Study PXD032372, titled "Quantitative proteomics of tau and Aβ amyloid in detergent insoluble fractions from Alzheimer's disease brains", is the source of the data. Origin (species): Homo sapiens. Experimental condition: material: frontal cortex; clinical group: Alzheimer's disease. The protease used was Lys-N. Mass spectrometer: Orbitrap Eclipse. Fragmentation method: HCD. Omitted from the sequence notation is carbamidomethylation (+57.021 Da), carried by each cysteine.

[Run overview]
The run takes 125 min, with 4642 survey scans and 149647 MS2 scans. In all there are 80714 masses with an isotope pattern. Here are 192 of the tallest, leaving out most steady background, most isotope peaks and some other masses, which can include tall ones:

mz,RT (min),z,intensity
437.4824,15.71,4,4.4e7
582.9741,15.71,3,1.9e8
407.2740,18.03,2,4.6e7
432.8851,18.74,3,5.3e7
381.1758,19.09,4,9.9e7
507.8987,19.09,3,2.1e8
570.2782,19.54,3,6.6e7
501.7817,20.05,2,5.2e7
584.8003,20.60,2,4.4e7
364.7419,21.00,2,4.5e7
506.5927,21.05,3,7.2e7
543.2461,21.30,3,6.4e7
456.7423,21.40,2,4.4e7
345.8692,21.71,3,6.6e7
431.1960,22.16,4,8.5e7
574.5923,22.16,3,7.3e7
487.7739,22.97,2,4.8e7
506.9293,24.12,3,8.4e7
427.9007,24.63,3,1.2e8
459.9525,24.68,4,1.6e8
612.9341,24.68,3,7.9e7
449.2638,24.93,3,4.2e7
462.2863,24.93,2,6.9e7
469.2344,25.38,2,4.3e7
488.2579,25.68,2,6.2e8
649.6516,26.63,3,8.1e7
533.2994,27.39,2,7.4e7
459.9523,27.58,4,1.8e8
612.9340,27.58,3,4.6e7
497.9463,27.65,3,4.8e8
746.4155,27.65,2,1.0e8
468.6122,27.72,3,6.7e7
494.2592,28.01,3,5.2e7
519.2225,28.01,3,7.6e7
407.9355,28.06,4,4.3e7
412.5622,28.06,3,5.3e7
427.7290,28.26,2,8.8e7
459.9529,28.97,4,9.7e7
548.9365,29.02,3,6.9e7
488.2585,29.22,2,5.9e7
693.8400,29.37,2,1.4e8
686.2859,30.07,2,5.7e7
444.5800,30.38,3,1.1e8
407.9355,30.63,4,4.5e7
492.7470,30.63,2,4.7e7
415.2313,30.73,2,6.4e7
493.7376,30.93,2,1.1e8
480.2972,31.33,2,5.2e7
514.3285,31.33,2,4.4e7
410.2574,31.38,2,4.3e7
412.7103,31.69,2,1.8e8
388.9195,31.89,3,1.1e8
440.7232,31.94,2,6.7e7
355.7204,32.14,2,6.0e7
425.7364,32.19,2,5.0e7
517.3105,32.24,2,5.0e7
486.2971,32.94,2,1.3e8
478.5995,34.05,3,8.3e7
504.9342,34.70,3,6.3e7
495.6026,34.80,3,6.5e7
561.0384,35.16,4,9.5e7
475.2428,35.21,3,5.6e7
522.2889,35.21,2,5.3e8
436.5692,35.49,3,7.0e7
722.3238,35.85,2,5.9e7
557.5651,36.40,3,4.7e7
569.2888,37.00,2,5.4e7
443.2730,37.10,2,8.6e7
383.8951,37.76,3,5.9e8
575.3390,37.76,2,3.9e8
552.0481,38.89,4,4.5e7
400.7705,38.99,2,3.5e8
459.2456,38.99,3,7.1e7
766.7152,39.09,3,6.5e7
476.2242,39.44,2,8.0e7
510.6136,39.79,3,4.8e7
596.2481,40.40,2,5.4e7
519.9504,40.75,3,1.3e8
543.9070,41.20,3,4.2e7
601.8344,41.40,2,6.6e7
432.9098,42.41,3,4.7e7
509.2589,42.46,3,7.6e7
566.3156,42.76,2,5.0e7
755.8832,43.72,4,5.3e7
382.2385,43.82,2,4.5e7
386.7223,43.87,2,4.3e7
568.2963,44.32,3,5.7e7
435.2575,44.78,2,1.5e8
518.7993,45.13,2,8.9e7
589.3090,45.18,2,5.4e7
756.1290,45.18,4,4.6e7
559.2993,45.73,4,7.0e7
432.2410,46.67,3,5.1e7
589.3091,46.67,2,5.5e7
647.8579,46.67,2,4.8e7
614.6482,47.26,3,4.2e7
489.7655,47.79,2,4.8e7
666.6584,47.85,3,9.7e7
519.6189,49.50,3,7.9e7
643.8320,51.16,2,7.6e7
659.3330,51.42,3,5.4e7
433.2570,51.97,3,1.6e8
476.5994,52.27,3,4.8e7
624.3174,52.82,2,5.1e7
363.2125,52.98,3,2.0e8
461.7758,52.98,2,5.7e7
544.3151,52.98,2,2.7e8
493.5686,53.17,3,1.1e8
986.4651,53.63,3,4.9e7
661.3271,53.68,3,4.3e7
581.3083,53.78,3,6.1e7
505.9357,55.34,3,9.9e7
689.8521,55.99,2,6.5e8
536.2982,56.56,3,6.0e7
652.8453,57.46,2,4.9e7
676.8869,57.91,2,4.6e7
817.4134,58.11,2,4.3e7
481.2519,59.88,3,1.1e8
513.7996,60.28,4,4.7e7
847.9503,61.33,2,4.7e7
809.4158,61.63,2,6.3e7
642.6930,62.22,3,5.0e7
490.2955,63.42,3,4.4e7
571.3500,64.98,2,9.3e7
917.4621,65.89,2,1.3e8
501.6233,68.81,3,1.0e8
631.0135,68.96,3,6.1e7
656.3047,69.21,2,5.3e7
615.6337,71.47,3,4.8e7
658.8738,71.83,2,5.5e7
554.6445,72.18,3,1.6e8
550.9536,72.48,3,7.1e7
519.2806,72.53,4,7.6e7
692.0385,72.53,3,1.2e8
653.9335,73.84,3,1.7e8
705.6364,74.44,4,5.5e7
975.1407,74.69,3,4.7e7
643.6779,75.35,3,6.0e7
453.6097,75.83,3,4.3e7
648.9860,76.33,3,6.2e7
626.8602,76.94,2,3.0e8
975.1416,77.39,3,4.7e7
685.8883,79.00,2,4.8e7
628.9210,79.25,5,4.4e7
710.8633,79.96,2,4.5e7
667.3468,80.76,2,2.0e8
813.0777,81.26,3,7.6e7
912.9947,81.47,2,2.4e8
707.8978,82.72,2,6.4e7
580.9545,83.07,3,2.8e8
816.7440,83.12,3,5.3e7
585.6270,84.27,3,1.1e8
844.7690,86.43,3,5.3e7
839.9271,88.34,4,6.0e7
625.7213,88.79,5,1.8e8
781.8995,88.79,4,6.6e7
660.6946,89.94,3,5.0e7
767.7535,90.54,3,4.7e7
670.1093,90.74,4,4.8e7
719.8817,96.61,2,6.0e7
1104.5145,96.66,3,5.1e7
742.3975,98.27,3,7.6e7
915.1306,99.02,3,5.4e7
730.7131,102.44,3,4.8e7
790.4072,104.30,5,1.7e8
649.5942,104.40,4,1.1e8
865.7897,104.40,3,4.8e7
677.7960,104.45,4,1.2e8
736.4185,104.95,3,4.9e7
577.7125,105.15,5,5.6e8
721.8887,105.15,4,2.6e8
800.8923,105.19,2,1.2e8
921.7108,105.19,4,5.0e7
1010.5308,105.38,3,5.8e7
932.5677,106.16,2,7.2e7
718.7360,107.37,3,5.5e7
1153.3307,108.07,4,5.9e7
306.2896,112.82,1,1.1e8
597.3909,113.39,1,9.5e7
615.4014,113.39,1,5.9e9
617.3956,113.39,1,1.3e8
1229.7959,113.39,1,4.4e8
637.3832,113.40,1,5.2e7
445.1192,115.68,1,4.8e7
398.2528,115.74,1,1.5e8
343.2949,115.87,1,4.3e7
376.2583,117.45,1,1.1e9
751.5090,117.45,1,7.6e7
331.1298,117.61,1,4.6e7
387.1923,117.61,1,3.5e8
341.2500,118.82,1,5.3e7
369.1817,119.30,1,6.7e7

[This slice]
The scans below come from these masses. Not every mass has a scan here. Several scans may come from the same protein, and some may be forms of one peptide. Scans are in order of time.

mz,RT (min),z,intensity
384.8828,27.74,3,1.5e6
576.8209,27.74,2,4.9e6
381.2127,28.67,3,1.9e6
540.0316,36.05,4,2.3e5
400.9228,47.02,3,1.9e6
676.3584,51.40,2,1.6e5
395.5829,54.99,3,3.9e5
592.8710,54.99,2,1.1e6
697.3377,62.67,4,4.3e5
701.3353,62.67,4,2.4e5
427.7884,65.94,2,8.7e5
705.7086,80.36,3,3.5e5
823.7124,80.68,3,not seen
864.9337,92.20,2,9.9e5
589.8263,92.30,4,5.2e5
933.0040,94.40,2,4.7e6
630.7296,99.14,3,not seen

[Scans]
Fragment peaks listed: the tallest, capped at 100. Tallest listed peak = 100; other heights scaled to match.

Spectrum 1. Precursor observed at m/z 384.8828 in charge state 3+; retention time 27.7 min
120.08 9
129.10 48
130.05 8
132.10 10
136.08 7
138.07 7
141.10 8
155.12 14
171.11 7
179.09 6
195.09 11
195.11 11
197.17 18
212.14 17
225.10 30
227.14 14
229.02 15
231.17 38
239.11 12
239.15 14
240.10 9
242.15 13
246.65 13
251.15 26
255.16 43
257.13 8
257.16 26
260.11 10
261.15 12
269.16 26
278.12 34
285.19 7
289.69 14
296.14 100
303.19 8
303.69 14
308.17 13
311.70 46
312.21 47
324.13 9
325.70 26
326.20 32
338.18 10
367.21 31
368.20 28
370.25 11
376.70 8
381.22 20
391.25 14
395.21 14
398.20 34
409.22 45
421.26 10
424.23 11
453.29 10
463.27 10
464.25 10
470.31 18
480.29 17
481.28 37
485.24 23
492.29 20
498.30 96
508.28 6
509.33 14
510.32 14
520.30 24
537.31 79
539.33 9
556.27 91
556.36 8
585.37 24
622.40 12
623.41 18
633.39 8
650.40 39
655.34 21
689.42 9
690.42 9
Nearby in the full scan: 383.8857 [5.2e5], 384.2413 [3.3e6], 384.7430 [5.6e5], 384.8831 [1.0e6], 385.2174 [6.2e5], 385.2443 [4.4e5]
Fragment annotation:
ion	m/z
y2	261.15
y3	398.20
y4	485.24
y5	556.27
y6	655.34
b2	257.16
b4	498.30
y1-H2O	130.05
b2-H2O	239.15
b2-H2O++	120.08
b3-H2O	367.21
b3-NH3	368.20
b4-H2O	480.29
b4-NH3	481.28
b6-H2O	650.40
b6-H2O++	325.70
a4	470.31
internal ASH-H2O	278.12
internal ASH	296.14
internal VASH	395.21
internal ASHL	409.22
Suggested sequence: KQQLVASHLE
ID confidence: very strong, 99%
From: Dynactin subunit 2 (DCTN2, Q13561)

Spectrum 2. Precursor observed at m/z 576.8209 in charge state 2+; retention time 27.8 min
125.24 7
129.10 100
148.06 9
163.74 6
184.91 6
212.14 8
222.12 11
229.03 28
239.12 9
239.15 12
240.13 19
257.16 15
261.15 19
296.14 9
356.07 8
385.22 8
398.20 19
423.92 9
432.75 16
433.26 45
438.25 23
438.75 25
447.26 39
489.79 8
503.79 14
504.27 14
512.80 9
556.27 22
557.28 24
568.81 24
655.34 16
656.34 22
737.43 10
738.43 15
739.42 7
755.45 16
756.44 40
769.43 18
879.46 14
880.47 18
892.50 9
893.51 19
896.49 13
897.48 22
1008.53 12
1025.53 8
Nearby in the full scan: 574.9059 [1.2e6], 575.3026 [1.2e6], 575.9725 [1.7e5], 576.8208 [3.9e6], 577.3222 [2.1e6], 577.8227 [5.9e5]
Same neutral mass as scan 1, in a different charge state and at about the same time. Shared peaks include scan 1's b2, y2, y3, y5 and y6.
Fragment annotation:
ion	m/z
y1	148.06
y2	261.15
y3	398.20
y5	556.27
y6	655.34
y8	896.49
b2	257.16
b3	385.22
b7	755.45
b8	892.50
y8-NH3	879.46
b2-H2O	239.15
b2-NH3	240.13
b7-H2O	737.43
b7-NH3	738.43
Suggested sequence: KQQLVASHLE
ID confidence: very strong, 99%
From: Dynactin subunit 2 (DCTN2, Q13561)

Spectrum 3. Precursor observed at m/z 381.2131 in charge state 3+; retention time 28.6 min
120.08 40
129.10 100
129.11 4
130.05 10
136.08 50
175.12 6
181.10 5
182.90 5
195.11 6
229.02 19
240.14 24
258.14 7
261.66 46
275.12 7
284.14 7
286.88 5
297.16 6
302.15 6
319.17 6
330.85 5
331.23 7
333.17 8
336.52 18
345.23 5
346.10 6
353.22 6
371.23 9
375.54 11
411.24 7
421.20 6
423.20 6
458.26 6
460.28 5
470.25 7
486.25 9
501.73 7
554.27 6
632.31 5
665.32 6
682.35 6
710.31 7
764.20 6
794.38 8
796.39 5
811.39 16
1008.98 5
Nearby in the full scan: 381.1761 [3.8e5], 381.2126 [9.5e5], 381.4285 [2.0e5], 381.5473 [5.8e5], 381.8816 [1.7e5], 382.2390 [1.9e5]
Fragment annotation:
ion	m/z
y3	331.23
b2++	129.10
b5	682.35
b6	811.39
b7++	470.25
b5-NH3++	333.17
prec-NH3+++	375.54
internal EK	258.14
internal DEKI	486.25
imm(F)	120.08
imm(Y)	136.08
Suggested sequence: KKYFDEKIA
ID confidence: very strong, 99%
From: D-beta-hydroxybutyrate dehydrogenase, mitochondrial (BDH1, Q02338)

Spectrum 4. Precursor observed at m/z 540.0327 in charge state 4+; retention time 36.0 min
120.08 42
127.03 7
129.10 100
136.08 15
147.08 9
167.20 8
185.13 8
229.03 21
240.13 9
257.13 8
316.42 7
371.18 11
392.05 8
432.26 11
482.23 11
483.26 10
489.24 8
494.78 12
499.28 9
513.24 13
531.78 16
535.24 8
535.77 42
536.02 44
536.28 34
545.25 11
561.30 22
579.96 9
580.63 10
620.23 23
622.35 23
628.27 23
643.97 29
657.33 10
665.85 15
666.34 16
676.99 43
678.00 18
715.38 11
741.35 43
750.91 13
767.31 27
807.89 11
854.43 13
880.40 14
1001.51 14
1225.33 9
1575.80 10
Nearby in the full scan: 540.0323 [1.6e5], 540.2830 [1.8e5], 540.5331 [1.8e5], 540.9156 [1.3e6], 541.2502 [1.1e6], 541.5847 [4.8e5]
Fragment annotation:
ion	m/z
y4	432.26
y5	561.30
y9++	545.25
y11++	665.85
y12++	715.38
y13++	750.91
b6	657.33
b2-H2O	240.13
b15-H2O++	854.43
prec-NH3++++	535.77
imm(Y)	136.08
prec-NH3++++ isotope	536.02
y11++ isotope	666.34
Suggested sequence: KEAAQEAVKLYNNHEIRSG
ID confidence: strong, 90%
From: Heterogeneous nuclear ribonucleoprotein Q (SYNCRIP, O60506)
Another precursor seems to contribute: KSEDCFILDHGKDG, 3+, precursor 540.92. Ions: y5 513.24, y6 628.27, y7 741.35, b6 767.31, y9 1001.51

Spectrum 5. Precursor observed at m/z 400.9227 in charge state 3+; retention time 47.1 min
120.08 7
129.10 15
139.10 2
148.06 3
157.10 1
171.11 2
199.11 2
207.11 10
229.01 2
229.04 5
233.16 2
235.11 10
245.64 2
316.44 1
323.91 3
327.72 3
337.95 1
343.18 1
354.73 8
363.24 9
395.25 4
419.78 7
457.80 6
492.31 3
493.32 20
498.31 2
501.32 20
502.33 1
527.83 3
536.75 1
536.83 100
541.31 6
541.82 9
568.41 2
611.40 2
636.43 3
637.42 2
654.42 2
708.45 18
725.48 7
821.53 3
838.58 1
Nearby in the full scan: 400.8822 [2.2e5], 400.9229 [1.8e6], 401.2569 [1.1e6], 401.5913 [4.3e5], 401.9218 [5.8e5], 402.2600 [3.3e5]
Fragment annotation:
ion	m/z
y6	725.48
y6++	363.24
y7++	419.78
y8++	493.32
y9++	536.83
y4-NH3	498.31
y5-NH3	611.40
y6-NH3	708.45
y6-NH3++	354.73
y7-NH3	821.53
y9-H2O++	527.83
b2-NH3	199.11
prec-NH3+++	395.25
internal SF-CO	207.11
internal SF	235.11
internal PLIRR	636.43
imm(F)	120.08
Suggested sequence: KSFLPLIRRA
ID confidence: strong, 90%
From: D-beta-hydroxybutyrate dehydrogenase, mitochondrial (BDH1, Q02338)

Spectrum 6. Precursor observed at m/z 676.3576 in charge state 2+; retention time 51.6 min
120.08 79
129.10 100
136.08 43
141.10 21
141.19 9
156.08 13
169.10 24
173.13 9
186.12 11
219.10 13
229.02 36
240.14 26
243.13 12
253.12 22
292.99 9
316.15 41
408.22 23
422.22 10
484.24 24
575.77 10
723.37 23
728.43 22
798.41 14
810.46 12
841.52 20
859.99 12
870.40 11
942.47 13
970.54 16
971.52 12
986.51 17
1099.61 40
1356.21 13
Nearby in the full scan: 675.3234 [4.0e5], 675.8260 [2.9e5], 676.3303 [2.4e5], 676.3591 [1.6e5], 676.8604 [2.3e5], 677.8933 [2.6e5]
Fragment annotation:
ion	m/z
y2	253.12
b6	728.43
b7	841.52
b8	970.54
b9	1099.61
imm(F)	120.08
Suggested sequence: KTKEQILEEFS
ID confidence: strong, 90%
From: Heterogeneous nuclear ribonucleoprotein Q (SYNCRIP, O60506)

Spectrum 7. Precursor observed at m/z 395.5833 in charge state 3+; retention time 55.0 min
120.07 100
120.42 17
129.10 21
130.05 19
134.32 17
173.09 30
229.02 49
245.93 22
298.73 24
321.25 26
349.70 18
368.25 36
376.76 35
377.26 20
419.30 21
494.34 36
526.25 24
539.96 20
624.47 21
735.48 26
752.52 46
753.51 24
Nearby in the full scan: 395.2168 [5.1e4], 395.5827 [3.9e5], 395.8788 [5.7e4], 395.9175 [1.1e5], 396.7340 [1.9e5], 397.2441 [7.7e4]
Fragment annotation:
ion	m/z
y1	120.07
b5	624.47
b6	752.52
b6++	376.76
y2-H2O	173.09
b4-NH3	494.34
b6-NH3	735.48
b6-NH3++	368.25
Suggested sequence: KRLLLQLEAT
ID confidence: strong, 90%
From: Dynactin subunit 2 (DCTN2, Q13561)

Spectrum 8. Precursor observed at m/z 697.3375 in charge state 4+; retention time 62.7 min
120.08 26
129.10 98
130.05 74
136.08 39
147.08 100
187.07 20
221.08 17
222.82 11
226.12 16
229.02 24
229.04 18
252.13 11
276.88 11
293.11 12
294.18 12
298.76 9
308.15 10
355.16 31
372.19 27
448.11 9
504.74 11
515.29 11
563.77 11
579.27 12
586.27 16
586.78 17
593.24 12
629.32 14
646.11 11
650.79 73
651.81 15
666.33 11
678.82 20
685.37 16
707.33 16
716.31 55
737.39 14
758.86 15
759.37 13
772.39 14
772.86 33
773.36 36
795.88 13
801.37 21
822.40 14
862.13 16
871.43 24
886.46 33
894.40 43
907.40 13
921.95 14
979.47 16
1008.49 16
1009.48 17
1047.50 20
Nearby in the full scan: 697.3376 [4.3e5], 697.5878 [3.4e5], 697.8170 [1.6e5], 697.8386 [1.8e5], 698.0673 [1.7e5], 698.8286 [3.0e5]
Fragment annotation:
ion	m/z
y1	147.08
y3	372.19
y8	886.46
b7	822.40
b9	1008.49
b9++	504.74
b10++	586.27
b11++	650.79
b12++	716.31
b13++	772.86
b14++	801.37
b16++	894.40
y1-NH3	130.05
y3-NH3	355.16
internal GE	187.07
internal PQ	226.12
internal YE	293.11
imm(Y)	136.08
b10++ isotope	586.78
b13++ isotope	773.36
Suggested sequence: KRTGYESGEYEMLGEGLGVKETPQQ
ID confidence: strong, 90%
From: Dynactin subunit 2 (DCTN2, Q13561)

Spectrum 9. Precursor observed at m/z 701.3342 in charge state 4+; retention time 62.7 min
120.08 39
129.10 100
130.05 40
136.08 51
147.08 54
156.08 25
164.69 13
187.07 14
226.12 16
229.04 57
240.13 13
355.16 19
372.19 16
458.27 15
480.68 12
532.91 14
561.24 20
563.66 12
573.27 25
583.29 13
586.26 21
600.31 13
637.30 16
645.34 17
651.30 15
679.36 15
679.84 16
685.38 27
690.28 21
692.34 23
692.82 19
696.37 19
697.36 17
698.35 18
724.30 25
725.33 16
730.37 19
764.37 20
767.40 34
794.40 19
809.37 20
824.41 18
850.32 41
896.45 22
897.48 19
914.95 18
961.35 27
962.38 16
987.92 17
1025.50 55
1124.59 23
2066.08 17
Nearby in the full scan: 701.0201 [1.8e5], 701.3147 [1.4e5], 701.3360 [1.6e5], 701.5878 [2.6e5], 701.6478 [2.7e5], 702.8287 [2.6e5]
Against scan 8, the neutral mass is about 15.99 Da heavier. Shared peaks include scan 8's b10++, y1 and y3. Shifted by that mass, divided by the ion's charge: scan 8's b12++ to 724.30, b14++ to 809.37.
Fragment annotation:
ion	m/z
y1	147.08
y3	372.19
y6	730.37
b10++	586.26
b12++	724.30
b14++	809.37
y1-NH3	130.05
y3-NH3	355.16
imm(Y)	136.08
Suggested sequence: KRTGYESGEYEM(+15.99)LGEGLGVKETPQQ
ID confidence: strong, 90%
From: Dynactin subunit 2 (DCTN2, Q13561)

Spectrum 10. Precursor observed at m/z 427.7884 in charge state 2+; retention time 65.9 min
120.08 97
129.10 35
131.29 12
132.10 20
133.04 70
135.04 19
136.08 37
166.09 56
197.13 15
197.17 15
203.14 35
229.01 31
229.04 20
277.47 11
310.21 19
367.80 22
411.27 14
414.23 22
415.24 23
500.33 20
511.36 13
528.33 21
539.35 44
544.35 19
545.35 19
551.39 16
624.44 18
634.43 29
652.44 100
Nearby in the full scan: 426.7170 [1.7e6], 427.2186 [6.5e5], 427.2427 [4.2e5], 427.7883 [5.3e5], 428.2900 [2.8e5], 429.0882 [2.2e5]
Fragment annotation:
ion	m/z
y2	203.14
b5	539.35
b6	652.44
b6-H2O	634.43
a5	511.36
internal PVL	310.21
Suggested sequence: KLTPVLLA
ID confidence: strong, 90%
From: Dynactin subunit 2 (DCTN2, Q13561)

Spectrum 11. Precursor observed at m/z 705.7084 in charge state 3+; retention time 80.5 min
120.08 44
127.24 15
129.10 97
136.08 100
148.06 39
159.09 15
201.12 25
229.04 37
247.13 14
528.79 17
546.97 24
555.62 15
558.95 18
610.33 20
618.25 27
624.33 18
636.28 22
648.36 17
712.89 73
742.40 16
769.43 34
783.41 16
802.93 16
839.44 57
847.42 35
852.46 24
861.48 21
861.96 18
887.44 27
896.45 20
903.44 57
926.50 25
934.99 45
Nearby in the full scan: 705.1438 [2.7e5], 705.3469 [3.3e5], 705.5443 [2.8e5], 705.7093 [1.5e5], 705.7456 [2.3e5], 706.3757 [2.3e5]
Fragment annotation:
ion	m/z
y1	148.06
y2	247.13
b10++	648.36
b11++	712.89
b12++	769.43
b15++	934.99
y14-H2O++	839.44
b14-H2O++	861.48
b14-NH3++	861.96
b15-NH3++	926.50
imm(Y)	136.08
Suggested sequence: KYQRLLHEVQELTTEVE
ID confidence: strong, 90%
From: Dynactin subunit 2 (DCTN2, Q13561)

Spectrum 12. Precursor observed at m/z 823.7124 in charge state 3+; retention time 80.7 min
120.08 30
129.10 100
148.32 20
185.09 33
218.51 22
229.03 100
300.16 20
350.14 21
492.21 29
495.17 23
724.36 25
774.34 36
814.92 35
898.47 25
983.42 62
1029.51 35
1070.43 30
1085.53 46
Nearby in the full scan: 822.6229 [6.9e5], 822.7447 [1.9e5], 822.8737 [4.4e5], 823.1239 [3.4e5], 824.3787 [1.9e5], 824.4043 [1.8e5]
Fragment annotation:
ion	m/z
y3	495.17
y7	983.42
y7++	492.21
y8	1070.43
b9	1029.51
Suggested sequence: KECQAALEVLQESPLYDCRC
ID confidence: weak, 60%
From: GDNF family receptor alpha-2 (GFRA2, O00451), if the peptide is right

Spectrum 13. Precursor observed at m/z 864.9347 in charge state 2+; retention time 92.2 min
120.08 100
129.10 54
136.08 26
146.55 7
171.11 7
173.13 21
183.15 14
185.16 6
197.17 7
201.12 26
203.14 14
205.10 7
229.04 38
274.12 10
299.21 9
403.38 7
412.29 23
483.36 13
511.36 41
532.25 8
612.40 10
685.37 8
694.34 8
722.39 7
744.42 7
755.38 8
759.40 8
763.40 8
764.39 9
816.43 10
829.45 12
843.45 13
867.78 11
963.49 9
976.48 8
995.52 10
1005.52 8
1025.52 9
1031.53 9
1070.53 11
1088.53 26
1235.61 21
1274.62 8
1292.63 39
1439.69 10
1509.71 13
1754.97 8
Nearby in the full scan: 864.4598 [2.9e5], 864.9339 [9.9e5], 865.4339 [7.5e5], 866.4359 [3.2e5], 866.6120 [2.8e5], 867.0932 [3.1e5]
Fragment annotation:
ion	m/z
y2	203.14
b3	299.21
b4	412.29
b5	511.36
b6	612.40
b8	829.45
b10	1031.53
b11	1088.53
b12	1235.61
b13	1292.63
b14	1439.69
b11-H2O	1070.53
b13-H2O	1274.62
b15-NH3	1509.71
a5	483.36
internal AV	171.11
internal VT-CO	173.13
internal VT	201.12
internal GF	205.10
imm(F)	120.08
Suggested sequence: KAVLVTGCDSGFGFSLA
ID confidence: very strong, 99%
From: D-beta-hydroxybutyrate dehydrogenase, mitochondrial (BDH1, Q02338)

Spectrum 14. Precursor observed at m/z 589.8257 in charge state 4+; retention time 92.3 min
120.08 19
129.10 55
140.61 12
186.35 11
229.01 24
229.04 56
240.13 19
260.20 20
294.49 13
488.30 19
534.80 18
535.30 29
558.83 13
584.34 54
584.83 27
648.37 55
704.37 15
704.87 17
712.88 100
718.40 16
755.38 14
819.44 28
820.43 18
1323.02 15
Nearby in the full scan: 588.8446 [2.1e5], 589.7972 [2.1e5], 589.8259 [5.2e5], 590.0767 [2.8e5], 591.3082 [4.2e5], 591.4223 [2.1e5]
Relative to scan 11, the neutral mass is about 241.17 Da heavier. Shared peaks include that scan's b10++ and b11++. Moved by the same mass: that scan's y2 to 488.30 (y4 here).
Fragment annotation:
ion	m/z
y2	260.20
y4	488.30
y6	718.40
y7	819.44
b8++	534.80
b9++	584.34
b10++	648.37
b11++	712.88
b11-NH3++	704.37
b11-NH3++ isotope	704.87
Suggested sequence: KYQRLLHEVQELTTEVEKI
ID confidence: strong, 90%
From: Dynactin subunit 2 (DCTN2, Q13561)

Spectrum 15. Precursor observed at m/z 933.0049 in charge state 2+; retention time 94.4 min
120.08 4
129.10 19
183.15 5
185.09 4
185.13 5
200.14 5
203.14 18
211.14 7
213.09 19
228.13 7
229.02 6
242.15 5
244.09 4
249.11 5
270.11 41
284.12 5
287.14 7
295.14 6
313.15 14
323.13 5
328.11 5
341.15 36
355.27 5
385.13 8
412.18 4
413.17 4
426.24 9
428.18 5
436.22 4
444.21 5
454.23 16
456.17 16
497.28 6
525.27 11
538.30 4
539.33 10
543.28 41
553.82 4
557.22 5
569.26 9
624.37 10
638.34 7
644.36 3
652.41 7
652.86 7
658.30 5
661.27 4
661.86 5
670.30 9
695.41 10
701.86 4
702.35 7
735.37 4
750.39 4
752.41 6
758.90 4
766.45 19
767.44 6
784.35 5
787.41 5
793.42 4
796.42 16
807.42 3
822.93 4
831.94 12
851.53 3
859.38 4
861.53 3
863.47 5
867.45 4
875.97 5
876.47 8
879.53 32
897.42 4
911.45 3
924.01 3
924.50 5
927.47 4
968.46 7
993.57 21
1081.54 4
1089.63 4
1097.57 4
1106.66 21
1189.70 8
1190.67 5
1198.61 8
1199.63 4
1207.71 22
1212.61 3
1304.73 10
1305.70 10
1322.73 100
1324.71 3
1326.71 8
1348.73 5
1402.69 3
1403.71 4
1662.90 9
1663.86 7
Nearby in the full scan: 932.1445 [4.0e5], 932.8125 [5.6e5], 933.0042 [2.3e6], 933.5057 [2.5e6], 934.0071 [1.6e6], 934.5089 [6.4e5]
Fragment annotation:
ion	m/z
y2	203.14
y6	543.28
y7	658.30
b3	355.27
b6	624.37
b7	695.41
b8	766.45
b9	879.53
b10	993.57
b10++	497.28
b11	1106.66
b12	1207.71
b13	1322.73
b13++	661.86
b16++	796.42
b17++	831.94
y2-H2O	185.13
y6-H2O	525.27
y10-H2O	968.46
y11-H2O	1081.54
b9-H2O	861.53
b11-NH3	1089.63
b12-H2O	1189.70
b12-NH3	1190.67
b13-H2O	1304.73
b13-NH3	1305.70
b13-H2O++	652.86
b15-H2O++	758.90
b16-H2O++	787.41
b17-H2O++	822.93
a9	851.53
prec-H2O++	924.01
prec-NH3++	924.50
internal PD-CO	185.09
internal IN-CO	200.14
internal PD	213.09
internal IN	228.13
internal GAL	242.15
internal DGA	244.09
internal GPD	270.11
internal PDA	284.12
internal DPD	328.11
internal GPDA	341.15
internal DPDG	385.13
internal NLTD	444.21
internal PDGAL	454.23
Suggested sequence: KLLGPDAAINLTDPDGALA
ID confidence: very strong, 99%
From: Dynactin subunit 2 (DCTN2, Q13561)

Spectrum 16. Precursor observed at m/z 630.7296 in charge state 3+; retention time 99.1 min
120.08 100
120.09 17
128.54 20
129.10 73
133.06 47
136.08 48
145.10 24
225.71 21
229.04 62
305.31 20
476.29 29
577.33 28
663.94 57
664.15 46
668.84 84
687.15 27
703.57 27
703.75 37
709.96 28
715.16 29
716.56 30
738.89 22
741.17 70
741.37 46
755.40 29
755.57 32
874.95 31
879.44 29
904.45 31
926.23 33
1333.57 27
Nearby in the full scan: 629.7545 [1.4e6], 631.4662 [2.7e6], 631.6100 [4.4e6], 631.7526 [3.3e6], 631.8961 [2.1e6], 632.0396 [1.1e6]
Fragment annotation: nothing assigned
Suggested sequence: no confident match

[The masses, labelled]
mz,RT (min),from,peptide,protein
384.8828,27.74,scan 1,KQQLVASHLE,DCTN2
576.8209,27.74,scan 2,KQQLVASHLE,DCTN2
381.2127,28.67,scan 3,KKYFDEKIA,BDH1
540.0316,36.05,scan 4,KEAAQEAVKLYNNHEIRSG,SYNCRIP
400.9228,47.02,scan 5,KSFLPLIRRA,BDH1
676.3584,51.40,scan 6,KTKEQILEEFS,SYNCRIP
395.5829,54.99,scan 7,KRLLLQLEAT,DCTN2
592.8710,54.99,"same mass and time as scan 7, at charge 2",KRLLLQLEAT,DCTN2
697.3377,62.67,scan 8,KRTGYESGEYEMLGEGLGVKETPQQ,DCTN2
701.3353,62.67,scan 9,KRTGYESGEYEM(+15.99)LGEGLGVKETPQQ,DCTN2
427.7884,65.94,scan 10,KLTPVLLA,DCTN2
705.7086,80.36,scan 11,KYQRLLHEVQELTTEVE,DCTN2
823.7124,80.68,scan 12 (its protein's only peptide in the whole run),KECQAALEVLQESPLYDCRC (uncertain),"GFRA2, if the peptide is right (rests on one peptide)"
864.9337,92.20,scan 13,KAVLVTGCDSGFGFSLA,BDH1
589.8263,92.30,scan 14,KYQRLLHEVQELTTEVEKI,DCTN2
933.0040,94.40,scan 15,KLLGPDAAINLTDPDGALA,DCTN2
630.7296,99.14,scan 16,unknown,-

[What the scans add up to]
- Scans 1, 2, 7, 8, 9, 10, 11, 14 and 15: 7 peptides of Dynactin subunit 2 (DCTN2, Q13561). These scans cover residues 77-120, 132-139 and 146-184 of its 401 residues.
- Scans 3, 5 and 13: 3 peptides of D-beta-hydroxybutyrate dehydrogenase, mitochondrial (BDH1, Q02338). These scans cover residues 56-72, 177-186 and 274-282 of its 343 residues.
- Scans 4 and 6: 2 peptides of Heterogeneous nuclear ribonucleoprotein Q (SYNCRIP, O60506). These scans cover residues 213-231 and 254-264 of its 623 residues.